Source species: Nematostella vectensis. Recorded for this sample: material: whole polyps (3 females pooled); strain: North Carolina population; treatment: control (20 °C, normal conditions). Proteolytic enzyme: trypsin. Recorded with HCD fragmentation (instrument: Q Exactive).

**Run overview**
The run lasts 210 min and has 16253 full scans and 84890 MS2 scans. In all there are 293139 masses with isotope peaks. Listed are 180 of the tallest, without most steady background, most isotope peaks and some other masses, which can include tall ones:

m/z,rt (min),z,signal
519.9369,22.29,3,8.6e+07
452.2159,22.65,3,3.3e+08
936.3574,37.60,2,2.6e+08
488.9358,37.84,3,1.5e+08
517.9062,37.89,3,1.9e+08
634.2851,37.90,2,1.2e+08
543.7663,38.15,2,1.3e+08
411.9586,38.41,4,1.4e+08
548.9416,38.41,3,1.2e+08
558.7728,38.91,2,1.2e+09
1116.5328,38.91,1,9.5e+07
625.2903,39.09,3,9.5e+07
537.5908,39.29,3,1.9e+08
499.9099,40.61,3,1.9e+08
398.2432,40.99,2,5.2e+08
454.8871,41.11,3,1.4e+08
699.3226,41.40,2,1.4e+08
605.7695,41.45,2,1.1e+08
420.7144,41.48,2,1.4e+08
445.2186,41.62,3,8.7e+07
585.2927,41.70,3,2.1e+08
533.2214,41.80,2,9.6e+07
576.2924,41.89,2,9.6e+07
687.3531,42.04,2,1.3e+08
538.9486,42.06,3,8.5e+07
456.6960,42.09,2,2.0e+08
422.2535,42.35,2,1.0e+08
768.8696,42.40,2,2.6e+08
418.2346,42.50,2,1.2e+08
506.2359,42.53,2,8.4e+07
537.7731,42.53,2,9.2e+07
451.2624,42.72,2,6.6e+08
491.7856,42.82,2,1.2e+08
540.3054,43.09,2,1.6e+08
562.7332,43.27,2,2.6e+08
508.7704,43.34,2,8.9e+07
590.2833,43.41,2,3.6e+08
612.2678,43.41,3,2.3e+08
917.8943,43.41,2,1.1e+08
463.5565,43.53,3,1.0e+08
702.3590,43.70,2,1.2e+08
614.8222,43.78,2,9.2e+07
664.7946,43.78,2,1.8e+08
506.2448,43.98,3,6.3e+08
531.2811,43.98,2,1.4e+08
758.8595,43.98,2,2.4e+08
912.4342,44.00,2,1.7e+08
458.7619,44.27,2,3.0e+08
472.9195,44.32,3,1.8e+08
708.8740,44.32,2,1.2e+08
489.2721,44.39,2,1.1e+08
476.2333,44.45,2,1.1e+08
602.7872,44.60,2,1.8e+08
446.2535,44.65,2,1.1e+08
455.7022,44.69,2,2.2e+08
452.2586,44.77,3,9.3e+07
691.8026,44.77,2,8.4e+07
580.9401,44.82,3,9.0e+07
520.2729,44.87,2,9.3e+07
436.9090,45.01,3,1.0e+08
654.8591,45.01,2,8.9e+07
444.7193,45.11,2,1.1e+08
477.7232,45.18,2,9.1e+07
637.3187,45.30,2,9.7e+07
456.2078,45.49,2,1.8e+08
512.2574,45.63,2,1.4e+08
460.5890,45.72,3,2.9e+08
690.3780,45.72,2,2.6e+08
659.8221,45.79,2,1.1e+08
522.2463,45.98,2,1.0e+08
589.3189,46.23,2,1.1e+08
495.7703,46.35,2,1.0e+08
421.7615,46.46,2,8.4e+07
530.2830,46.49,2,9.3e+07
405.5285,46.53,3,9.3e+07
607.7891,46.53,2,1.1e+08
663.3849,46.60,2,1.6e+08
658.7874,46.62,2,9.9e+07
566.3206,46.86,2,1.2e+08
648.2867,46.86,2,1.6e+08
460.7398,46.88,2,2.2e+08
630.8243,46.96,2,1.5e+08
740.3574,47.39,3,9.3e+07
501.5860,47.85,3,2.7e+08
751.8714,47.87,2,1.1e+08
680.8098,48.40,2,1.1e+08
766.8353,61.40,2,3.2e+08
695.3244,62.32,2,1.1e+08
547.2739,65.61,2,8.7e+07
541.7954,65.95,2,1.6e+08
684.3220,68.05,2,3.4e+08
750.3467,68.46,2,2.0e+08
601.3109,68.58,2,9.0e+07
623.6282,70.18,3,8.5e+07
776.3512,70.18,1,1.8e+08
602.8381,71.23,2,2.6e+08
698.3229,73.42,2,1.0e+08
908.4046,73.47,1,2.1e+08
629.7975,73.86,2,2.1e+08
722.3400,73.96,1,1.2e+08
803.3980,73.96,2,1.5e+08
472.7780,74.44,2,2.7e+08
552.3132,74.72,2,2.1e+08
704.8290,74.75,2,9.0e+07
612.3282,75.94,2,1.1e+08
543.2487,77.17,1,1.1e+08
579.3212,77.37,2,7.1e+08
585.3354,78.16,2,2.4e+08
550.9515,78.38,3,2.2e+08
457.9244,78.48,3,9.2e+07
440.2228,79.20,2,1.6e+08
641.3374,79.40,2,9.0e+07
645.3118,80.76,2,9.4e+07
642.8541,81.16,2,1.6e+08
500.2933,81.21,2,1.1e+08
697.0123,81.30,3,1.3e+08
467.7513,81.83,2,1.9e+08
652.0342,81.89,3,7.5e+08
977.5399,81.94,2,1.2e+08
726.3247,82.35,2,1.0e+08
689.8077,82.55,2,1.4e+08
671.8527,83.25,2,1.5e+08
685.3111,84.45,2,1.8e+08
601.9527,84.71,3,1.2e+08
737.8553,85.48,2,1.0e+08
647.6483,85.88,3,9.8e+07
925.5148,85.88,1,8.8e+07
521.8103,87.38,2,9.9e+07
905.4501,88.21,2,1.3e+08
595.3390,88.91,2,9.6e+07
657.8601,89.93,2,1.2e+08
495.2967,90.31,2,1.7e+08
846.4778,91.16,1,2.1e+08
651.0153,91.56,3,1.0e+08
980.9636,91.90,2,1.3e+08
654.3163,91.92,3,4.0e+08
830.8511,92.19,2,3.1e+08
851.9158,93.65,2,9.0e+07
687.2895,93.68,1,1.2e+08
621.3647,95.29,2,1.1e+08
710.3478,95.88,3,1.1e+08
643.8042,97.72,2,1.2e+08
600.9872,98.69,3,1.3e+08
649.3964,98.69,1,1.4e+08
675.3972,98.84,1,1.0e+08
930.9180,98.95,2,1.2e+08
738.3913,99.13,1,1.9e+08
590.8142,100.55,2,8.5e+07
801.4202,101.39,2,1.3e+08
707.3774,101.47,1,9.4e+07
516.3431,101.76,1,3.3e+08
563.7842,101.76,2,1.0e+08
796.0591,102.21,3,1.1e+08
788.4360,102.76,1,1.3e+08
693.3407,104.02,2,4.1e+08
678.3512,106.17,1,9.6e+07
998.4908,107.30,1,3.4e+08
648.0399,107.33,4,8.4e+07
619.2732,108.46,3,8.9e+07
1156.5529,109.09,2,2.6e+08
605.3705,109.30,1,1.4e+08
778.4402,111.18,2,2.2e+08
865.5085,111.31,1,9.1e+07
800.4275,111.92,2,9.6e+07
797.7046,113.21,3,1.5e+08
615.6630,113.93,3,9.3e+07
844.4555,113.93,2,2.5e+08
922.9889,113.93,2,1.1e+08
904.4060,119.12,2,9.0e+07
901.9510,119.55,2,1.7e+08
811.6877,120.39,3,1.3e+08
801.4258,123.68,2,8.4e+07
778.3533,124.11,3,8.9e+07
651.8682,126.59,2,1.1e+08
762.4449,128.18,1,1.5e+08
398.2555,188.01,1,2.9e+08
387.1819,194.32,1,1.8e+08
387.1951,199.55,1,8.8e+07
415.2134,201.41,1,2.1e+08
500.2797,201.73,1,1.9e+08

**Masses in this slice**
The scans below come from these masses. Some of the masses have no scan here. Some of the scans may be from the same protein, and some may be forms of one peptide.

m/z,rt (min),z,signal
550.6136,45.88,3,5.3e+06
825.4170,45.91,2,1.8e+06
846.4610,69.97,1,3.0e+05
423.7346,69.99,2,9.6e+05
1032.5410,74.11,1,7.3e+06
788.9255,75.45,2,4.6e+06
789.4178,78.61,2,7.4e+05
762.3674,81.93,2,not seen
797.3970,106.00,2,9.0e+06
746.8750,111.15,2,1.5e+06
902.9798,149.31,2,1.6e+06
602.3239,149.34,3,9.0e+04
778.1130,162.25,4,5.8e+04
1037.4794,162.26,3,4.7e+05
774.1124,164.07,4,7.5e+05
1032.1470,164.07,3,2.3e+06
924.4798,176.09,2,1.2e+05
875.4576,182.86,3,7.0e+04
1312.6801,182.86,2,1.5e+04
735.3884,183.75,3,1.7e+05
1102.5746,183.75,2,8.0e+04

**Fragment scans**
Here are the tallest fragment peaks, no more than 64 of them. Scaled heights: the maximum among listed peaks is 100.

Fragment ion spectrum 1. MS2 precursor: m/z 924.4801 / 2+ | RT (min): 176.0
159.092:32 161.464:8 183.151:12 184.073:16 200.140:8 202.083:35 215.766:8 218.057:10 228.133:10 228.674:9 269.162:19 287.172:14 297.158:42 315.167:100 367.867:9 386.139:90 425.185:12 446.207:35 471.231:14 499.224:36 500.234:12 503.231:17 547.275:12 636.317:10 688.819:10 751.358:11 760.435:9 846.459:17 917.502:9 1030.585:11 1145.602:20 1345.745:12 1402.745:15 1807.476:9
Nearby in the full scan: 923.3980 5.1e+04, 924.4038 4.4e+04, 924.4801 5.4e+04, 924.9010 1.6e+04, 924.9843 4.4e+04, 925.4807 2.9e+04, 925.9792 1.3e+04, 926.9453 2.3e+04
Fragment matches: b2-H2O 184.073; b2 202.083; a3 287.172; b3-H2O 297.158; b3 315.167; b4 446.207; b5 503.231; y5 547.275; y8 846.459; y9 917.502; y10 1030.585; y11 1145.602; y13 1345.745; y14 1402.745
Proposed peptide: (+43.01)-GTLMGSLDLASLVDDLGK
Reliability: 90%

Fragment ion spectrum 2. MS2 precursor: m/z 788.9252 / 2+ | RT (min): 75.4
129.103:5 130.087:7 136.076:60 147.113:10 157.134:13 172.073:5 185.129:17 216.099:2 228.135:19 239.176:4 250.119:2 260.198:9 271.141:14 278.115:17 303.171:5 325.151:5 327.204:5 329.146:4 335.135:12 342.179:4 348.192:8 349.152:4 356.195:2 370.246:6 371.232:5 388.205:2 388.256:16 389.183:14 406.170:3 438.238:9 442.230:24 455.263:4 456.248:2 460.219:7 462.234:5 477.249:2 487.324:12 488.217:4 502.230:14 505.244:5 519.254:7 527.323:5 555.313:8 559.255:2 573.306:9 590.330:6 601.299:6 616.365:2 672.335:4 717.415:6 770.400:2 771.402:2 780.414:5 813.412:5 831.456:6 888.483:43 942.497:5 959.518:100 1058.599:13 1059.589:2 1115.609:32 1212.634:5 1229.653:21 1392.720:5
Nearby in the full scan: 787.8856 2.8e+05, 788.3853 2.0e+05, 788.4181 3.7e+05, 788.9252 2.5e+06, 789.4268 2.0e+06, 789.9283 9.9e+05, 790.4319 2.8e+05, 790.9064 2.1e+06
Fragment matches: y1-H2O 129.103; y1-NH3 130.087; imm(Y) 136.076; y1 147.113; a2 157.134; int NG 172.073; b2 185.129; int NT 216.099; int VQ 228.135; int YN-CO 250.119; y2 260.198; int NGV 271.141; int YN 278.115; int YNG 335.135; int NGVA 342.179; b3 348.192; int AYN 349.152; y3-H2O 370.246; y3-NH3 371.232; y3 388.256; b4 462.234; y4 487.324; b5-NH3 502.230; b5 519.254; b6-NH3 601.299; y5 616.365; b7-NH3 672.335; y6 717.415; p-NH3^2 780.414; y7 831.456; y8 888.483; y9-NH3 942.497; y9 959.518; y11 1115.609; y12-NH3 1212.634; y12 1229.653; y13 1392.720
Proposed peptide: LAYNGVAGNTEVQIK
Reliability: 99%

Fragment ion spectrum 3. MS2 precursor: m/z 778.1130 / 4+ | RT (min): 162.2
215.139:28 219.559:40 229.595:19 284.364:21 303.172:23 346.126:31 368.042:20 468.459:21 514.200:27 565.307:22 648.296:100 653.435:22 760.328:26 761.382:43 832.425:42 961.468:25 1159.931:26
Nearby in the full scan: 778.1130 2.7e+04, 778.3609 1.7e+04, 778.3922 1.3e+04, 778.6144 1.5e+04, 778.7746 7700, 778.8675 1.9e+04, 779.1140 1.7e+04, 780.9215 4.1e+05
Fragment matches: y2 303.172; int TED 346.126; y5 648.296; b14^2 760.328; y6 761.382; y7 832.425; y8 961.468
Proposed peptide: M(+15.99)ATAADELHTDFEAATEDVIEALEDTQR picked at isotope +1
Reliability: 60%
Other candidates: another sequence or form (prob. 40%)

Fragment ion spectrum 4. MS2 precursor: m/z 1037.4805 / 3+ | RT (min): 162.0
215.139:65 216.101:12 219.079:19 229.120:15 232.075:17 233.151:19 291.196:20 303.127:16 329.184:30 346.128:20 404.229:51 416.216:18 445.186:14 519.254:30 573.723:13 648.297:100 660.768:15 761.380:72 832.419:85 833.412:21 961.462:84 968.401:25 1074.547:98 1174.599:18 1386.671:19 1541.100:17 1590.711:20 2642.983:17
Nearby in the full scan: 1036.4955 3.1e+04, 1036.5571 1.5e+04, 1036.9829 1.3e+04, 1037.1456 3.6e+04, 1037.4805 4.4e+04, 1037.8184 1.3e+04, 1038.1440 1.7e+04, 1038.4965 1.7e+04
Fragment matches: b2 219.079; int TED 346.128; y3 404.229; y4 519.254; y5 648.297; y6 761.380; y7 832.419; y8 961.462; b18^2 968.401; y9 1074.547
Proposed peptide: M(+15.99)ATAADELHTDFEAATEDVIEALEDTQR picked at isotope +2
Reliability: 90%

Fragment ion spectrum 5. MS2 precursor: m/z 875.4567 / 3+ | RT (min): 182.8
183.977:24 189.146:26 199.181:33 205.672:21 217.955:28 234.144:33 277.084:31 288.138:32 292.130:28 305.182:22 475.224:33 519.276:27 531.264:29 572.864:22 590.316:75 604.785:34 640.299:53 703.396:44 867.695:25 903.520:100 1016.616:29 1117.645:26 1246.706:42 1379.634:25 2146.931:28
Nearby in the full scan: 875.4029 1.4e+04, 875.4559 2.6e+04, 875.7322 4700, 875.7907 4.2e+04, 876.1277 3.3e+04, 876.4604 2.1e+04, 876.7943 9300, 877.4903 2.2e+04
Fragment matches: y2 234.144; int EM(+15.99) 277.084; b2 292.130; y3 305.182; y5 519.276; y6 590.316; y7 703.396; y9 903.520; y10 1016.616; y11 1117.645; y12 1246.706
Proposed peptide: QYLLDGLEEM(+15.99)AVETLSLLADVASK
Reliability: 90%

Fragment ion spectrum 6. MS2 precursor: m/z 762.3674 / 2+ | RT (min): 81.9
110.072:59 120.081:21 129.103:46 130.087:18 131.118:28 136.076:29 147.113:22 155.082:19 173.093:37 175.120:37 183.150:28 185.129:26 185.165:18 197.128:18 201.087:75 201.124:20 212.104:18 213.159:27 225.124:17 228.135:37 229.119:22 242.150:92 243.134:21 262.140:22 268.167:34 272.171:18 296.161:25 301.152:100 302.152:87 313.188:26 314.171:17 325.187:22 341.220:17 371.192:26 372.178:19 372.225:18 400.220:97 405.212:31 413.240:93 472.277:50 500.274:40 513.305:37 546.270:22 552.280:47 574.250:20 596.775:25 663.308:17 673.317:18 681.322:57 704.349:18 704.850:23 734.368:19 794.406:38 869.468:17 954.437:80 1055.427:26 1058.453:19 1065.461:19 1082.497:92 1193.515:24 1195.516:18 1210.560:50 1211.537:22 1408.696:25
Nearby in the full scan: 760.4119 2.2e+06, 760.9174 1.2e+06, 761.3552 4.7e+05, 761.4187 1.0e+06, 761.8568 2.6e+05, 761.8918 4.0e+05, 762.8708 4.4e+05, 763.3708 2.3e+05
Fragment matches: imm(F) 120.081; a2 173.093; y1 175.120; b2 201.087; b3-H2O 296.161; int ALQ 313.188; b3 314.171; y3 405.212; y4 552.280; y9-H2O^2 596.775; y5-H2O 663.308; y5 681.322; y6 794.406; y7 954.437; y8-NH3 1065.461; y8 1082.497; y9 1210.560
Proposed peptide: EALQQC(+57.02)IEFTER
Reliability: 99%

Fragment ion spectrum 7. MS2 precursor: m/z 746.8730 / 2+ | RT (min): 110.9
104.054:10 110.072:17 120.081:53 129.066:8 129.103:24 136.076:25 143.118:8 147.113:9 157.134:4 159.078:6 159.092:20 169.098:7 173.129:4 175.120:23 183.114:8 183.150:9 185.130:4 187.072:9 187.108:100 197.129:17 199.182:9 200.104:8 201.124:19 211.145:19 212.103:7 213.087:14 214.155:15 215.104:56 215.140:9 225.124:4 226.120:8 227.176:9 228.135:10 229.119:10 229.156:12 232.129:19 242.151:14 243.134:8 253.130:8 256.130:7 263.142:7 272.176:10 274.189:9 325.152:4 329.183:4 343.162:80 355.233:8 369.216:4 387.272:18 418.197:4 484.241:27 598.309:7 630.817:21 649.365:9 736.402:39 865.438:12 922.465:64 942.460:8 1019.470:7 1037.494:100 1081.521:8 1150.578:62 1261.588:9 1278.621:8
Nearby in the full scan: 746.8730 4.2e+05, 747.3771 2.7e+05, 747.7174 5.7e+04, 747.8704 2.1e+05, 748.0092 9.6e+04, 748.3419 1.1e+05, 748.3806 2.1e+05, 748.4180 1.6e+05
Fragment matches: imm(F) 120.081; int GE-CO 159.078; y1 175.120; int GE 187.072; a2 187.108; int ID-CO 201.124; int QI-CO 214.155; b2 215.104; int VQ 228.135; int ID 229.119; int QI 242.151; y2 274.189; b3-H2O 325.152; b3 343.162; y3 387.272; y11-H2O^2 630.817; y5 649.365; y6 736.402; y7 865.438; y8 922.465; y9 1037.494; y10 1150.578
Proposed peptide: DVQIDGESFDLVR
Reliability: 99%

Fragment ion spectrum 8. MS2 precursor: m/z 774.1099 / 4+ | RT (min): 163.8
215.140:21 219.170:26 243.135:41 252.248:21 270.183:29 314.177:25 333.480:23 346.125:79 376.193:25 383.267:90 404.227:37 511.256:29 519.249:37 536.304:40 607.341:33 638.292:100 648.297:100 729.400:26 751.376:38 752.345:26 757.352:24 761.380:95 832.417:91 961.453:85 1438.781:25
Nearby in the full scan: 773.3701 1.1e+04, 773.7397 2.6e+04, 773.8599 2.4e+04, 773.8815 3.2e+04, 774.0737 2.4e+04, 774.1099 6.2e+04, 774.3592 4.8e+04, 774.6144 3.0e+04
Fragment matches: int TED 346.125; y3 404.227; y4 519.249; y5 648.297; y6 761.380; y7 832.417; y8 961.453
Proposed peptide: MATAADELHTDFEAATEDVIEALEDTQR picked at isotope +1
Reliability: 60%
Other candidates: another sequence or form (prob. 40%)

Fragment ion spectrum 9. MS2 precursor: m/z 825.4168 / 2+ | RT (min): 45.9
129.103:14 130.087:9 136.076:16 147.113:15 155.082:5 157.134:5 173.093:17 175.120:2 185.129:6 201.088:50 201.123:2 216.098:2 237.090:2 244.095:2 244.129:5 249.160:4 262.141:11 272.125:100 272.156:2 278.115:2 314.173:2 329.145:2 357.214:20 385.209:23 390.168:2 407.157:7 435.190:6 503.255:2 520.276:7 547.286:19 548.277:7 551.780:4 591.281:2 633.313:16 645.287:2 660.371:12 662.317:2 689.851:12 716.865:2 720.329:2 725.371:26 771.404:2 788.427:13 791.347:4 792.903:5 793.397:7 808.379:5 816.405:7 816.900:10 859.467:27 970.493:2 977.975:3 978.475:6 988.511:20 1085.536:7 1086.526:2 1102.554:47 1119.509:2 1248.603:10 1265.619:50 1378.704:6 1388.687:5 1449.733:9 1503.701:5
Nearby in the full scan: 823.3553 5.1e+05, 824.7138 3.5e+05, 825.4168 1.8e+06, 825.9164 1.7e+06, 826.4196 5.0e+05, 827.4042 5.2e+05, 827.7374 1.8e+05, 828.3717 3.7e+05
Fragment matches: y1-H2O 129.103; y1-NH3 130.087; imm(Y) 136.076; y1 147.113; int AL-CO 157.134; a2 173.093; int AL 185.129; b2 201.088; int NE-CO 216.098; int NE 244.095; a3 244.129; y2 262.141; b3 272.125; int YN 278.115; int EAL 314.173; int EAQ 329.145; a4 357.214; b4 385.209; int YNE 407.157; a5 520.276; y4 547.286; b5 548.277; y9^2 551.780; y10^2 633.313; b6-NH3 645.287; y5 660.371; b6 662.317; y11^2 689.851; y12-NH3^2 716.865; y12^2 725.371; y6-NH3 771.404; y6 788.427; p-H2O^2 816.405; p-NH3^2 816.900; y7 859.467; y8-H2O 970.493; y8 988.511; b10-H2O 1085.536; y9 1102.554; y10 1265.619; y11 1378.704; b12 1388.687; y12 1449.733; b13 1503.701
Proposed peptide: AEALYNEAQIREDK
Reliability: 99%

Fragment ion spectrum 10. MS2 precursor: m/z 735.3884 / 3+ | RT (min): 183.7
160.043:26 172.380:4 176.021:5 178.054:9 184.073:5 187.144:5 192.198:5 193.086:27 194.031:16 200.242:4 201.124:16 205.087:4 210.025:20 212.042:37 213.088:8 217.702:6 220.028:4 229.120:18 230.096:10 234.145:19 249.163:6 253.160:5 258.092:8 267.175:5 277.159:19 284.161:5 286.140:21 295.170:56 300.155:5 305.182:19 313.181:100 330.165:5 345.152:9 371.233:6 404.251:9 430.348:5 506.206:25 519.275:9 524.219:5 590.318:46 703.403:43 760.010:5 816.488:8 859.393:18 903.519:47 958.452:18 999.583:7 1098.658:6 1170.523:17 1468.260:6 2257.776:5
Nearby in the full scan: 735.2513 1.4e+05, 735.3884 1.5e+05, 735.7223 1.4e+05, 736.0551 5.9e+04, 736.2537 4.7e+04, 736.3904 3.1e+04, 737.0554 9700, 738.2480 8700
Compared with scan 5, the neutral mass is about 420.20 Da lighter. Shared peaks include scan 5's y2, y3, y5, y6, y7 and y9.
Fragment matches: a2 201.124; b2 229.120; y2 234.145; b3 286.140; int GLE 300.155; y3 305.182; int VET 330.165; y4 404.251; y5 519.275; y6 590.318; y7 703.403; y8 816.488; b8 859.393; y9 903.519; b9 958.452; y10-NH3 999.583; b11-H2O 1170.523
Proposed peptide: LDGLEEMAVETLSLLADVASK
Reliability: 99%

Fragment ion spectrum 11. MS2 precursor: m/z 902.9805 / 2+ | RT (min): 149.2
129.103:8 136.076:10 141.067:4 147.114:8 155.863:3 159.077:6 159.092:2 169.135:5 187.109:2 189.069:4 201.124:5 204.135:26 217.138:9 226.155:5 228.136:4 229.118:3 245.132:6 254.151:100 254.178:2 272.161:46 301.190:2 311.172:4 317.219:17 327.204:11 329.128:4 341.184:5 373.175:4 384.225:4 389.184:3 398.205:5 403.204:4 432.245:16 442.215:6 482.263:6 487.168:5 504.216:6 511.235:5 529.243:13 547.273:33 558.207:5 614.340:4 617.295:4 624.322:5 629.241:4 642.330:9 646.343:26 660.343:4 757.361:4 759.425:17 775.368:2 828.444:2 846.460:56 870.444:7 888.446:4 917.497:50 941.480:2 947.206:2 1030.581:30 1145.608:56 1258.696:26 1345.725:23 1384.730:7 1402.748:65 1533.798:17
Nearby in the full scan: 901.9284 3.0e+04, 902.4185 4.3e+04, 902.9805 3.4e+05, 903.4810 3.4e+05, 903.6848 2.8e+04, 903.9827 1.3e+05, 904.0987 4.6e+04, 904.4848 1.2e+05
Relative to scan 1, the neutral mass is about 43.00 Da lighter. Shared peaks include that scan's y5, y8, y9, y10, y11, y13 and y14. Moved by the same mass: that scan's b3 to 272.161, b4 to 403.204.
Fragment matches: y1-H2O 129.103; b2-H2O 141.067; y1 147.114; b2 159.077; y2-NH3 187.109; int MG 189.069; int SL 201.124; y2 204.135; int LM-CO 217.138; int LD 229.118; int LM 245.132; b3-H2O 254.151; b3 272.161; y3 317.219; int GSLD 373.175; int LMGS 389.184; b4 403.204; y4 432.245; b5-H2O 442.215; b6-H2O 529.243; y5 547.273; b7-H2O 642.330; y6 646.343; b7 660.343; b8-H2O 757.361; y7 759.425; b8 775.368; y8-H2O 828.444; y8 846.460; b9-H2O 870.444; b9 888.446; y9 917.497; b10-H2O 941.480; y10 1030.581; y11 1145.608; y13 1345.725; y14-H2O 1384.730; y14 1402.748; y15 1533.798
Proposed peptide: GTLMGSLDLASLVDDLGK
Reliability: 99%

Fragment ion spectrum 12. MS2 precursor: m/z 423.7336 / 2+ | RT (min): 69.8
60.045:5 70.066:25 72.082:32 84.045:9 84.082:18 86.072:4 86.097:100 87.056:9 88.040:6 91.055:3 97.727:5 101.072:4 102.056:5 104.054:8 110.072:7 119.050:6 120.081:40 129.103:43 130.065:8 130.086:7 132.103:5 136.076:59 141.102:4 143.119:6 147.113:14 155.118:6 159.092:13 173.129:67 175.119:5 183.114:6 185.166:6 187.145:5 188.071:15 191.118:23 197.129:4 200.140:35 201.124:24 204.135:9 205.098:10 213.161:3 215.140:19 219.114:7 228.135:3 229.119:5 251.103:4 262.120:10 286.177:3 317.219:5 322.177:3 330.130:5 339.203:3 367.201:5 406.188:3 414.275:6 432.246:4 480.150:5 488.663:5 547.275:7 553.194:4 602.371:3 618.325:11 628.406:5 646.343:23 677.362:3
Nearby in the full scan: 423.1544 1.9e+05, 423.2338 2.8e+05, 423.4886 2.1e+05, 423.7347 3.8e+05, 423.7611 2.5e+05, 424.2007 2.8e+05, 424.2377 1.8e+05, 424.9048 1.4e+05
Relative to scan 11, the neutral mass is about 958.49 Da lighter. The peaks in common include scan 11's y1, y2, y3, y4, y5 and y6.
Fragment matches: a1 60.045; imm(V) 72.082; imm(K-NH3) 84.082; imm(L/I) 86.097; imm(D) 88.040; y1-H2O 129.103; y1-NH3 130.086; y1 147.113; a2 173.129; b2-H2O 183.114; b2 201.124; y2 204.135; y3 317.219; int VDD 330.130; y4 432.246; y5 547.275; y6 646.343
Proposed peptide: SLVDDLGK
Reliability: 99%

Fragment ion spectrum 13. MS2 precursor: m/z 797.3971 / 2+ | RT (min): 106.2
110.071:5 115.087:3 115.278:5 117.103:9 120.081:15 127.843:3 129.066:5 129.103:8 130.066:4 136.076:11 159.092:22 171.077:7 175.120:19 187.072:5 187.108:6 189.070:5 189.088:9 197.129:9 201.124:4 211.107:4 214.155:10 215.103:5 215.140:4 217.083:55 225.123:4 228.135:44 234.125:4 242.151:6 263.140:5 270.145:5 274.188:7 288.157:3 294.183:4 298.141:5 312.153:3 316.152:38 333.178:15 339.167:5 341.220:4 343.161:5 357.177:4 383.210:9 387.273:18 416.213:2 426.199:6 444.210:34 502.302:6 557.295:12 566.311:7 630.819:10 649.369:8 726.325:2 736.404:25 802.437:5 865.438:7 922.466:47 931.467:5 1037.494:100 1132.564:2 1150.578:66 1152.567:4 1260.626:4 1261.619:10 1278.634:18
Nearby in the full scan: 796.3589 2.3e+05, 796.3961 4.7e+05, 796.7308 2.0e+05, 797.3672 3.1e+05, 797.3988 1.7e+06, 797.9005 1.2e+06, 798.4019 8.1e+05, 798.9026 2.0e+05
Against scan 7, this peptide measures about 101.05 Da heavier. Shared peaks include that scan's y2, y3, y5, y6, y7, y8, y9 and y10. Shifted by that mass: scan 7's b2 to 316.152 (b3 here), b3 to 444.210 (b4 here).
Fragment matches: imm(F) 120.081; y1 175.120; int GE 187.072; int DV-CO 187.108; a2 189.088; int QI-CO 214.155; int DV 215.103; b2 217.083; int VQ 228.135; int QI 242.151; y2 274.188; a3 288.157; b3-H2O 298.141; b3 316.152; int VQI 341.220; int DVQ 343.161; int QID 357.177; y3 387.273; a4 416.213; b4-H2O 426.199; b4 444.210; y4 502.302; b5 557.295; y11-H2O^2 630.819; y5 649.369; y6 736.404; y7 865.438; y8 922.466; y9 1037.494; y10-H2O 1132.564; y10 1150.578; y11-H2O 1260.626; y11-NH3 1261.619; y11 1278.634
Proposed peptide: TDVQIDGESFDLVR
Reliability: 99%

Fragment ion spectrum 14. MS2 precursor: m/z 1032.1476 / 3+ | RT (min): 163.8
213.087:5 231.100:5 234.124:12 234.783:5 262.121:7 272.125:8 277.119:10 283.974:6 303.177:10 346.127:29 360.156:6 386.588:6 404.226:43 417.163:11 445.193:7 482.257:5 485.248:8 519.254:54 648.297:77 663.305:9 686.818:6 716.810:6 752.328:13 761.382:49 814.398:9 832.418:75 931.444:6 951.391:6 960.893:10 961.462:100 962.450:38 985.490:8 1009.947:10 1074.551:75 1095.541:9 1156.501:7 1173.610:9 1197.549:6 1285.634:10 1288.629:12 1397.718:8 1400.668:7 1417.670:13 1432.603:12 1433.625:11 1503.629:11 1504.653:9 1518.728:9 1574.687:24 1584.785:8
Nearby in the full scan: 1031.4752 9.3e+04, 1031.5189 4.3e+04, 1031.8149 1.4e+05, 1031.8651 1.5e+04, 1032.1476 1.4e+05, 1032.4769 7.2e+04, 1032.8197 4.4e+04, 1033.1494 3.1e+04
Fragment matches: int TE-H2O 213.087; int TE 231.100; int EAA 272.125; int FE 277.119; y2 303.177; int TED 346.127; y3 404.226; int ATED 417.163; int TEDV 445.193; y4 519.254; y5 648.297; b13^2 716.810; b14^2 752.328; y6 761.382; y7-H2O 814.398; y7 832.418; b18-H2O^2 951.391; y8 961.462; b19^2 1009.947; y9 1074.551; b11 1156.501; y10 1173.610; y11 1288.629; y12-NH3 1400.668; y12 1417.670; b13 1432.603; b14 1503.629; y13 1518.728; b15 1574.687
Proposed peptide: MATAADELHTDFEAATEDVIEALEDTQR picked at isotope +2
Reliability: 99%

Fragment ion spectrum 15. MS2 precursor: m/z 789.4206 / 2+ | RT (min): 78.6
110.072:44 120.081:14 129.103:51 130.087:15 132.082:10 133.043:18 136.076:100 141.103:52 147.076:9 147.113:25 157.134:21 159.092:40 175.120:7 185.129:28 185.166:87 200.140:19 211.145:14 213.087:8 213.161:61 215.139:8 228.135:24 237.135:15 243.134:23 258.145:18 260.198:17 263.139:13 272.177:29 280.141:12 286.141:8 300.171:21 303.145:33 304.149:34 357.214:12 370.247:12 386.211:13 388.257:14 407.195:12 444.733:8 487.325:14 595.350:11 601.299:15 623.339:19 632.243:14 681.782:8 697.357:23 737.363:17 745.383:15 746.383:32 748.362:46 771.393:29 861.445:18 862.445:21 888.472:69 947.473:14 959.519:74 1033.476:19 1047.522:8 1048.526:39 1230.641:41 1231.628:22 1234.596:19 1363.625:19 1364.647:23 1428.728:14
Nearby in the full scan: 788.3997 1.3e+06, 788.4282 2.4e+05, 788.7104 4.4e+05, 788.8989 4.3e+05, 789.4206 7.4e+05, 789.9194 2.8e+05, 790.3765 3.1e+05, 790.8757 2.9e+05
Relative to scan 2, this peptide measures about 0.99 Da heavier. The peaks in common include scan 2's b2, y1, y2, y3, y4, y8 and y9. Moved by the same mass: scan 2's y12 to 1230.641.
Fragment matches: y1-H2O 129.103; y1-NH3 130.087; imm(Y) 136.076; y1 147.113; a2 157.134; b2 185.129; int GVA 228.135; y2 260.198; y3-H2O 370.247; y3 388.257; y4 487.325; b6-H2O 601.299; y13^2 697.357; y8 888.472; y9 959.519; y12 1230.641
Proposed peptide: LAYN(+0.98)GVAGNTEVQIK
Reliability: 90%

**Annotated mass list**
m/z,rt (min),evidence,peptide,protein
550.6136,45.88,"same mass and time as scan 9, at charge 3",AEALYNEAQIREDK,Uncharacterized protein (A7S5T7)
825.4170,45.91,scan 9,AEALYNEAQIREDK,Uncharacterized protein (A7S5T7)
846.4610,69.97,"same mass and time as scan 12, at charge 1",SLVDDLGK,Uncharacterized protein (A7S5T7)
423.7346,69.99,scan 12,SLVDDLGK,Uncharacterized protein (A7S5T7)
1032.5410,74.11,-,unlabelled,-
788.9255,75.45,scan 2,LAYNGVAGNTEVQIK,Uncharacterized protein (A7S5T7)
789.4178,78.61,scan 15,LAYN(+0.98)GVAGNTEVQIK,Uncharacterized protein (A7S5T7)
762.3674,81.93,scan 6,EALQQC(+57.02)IEFTER,Uncharacterized protein (A7S5T7)
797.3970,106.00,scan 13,TDVQIDGESFDLVR,Uncharacterized protein (A7S5T7)
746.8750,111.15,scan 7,DVQIDGESFDLVR,Uncharacterized protein (A7S5T7)
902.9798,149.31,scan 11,GTLMGSLDLASLVDDLGK,Uncharacterized protein (A7S5T7)
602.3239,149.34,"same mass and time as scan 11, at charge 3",GTLMGSLDLASLVDDLGK,Uncharacterized protein (A7S5T7)
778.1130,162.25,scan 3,M(+15.99)ATAADELHTDFEAATEDVIEALEDTQR picked at isotope +1 (uncertain),"Uncharacterized protein (A7S5T7), if the peptide is right"
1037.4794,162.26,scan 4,M(+15.99)ATAADELHTDFEAATEDVIEALEDTQR picked at isotope +2,Uncharacterized protein (A7S5T7)
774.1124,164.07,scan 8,MATAADELHTDFEAATEDVIEALEDTQR picked at isotope +1 (uncertain),"Uncharacterized protein (A7S5T7), if the peptide is right"
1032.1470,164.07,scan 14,MATAADELHTDFEAATEDVIEALEDTQR picked at isotope +2,Uncharacterized protein (A7S5T7)
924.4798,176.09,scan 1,(+43.01)-GTLMGSLDLASLVDDLGK,Uncharacterized protein (A7S5T7)
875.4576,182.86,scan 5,QYLLDGLEEM(+15.99)AVETLSLLADVASK,Uncharacterized protein (A7S5T7)
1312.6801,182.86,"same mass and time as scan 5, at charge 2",QYLLDGLEEM(+15.99)AVETLSLLADVASK,Uncharacterized protein (A7S5T7)
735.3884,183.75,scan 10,LDGLEEMAVETLSLLADVASK,Uncharacterized protein (A7S5T7)
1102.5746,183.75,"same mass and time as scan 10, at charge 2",LDGLEEMAVETLSLLADVASK,Uncharacterized protein (A7S5T7)

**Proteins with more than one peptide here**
- Scans 1, 2, 4, 5, 6, 7, 9, 10, 11, 12, 13, 14 and 15: 10 peptides of Uncharacterized protein (NEMVEDRAFT_v1g243062, A7S5T7). These scans cover residues 7-20, 34-51, 58-72, 110-161, 201-214 and 286-297 of its 462 residues. Scans 3 and 8 may belong here too.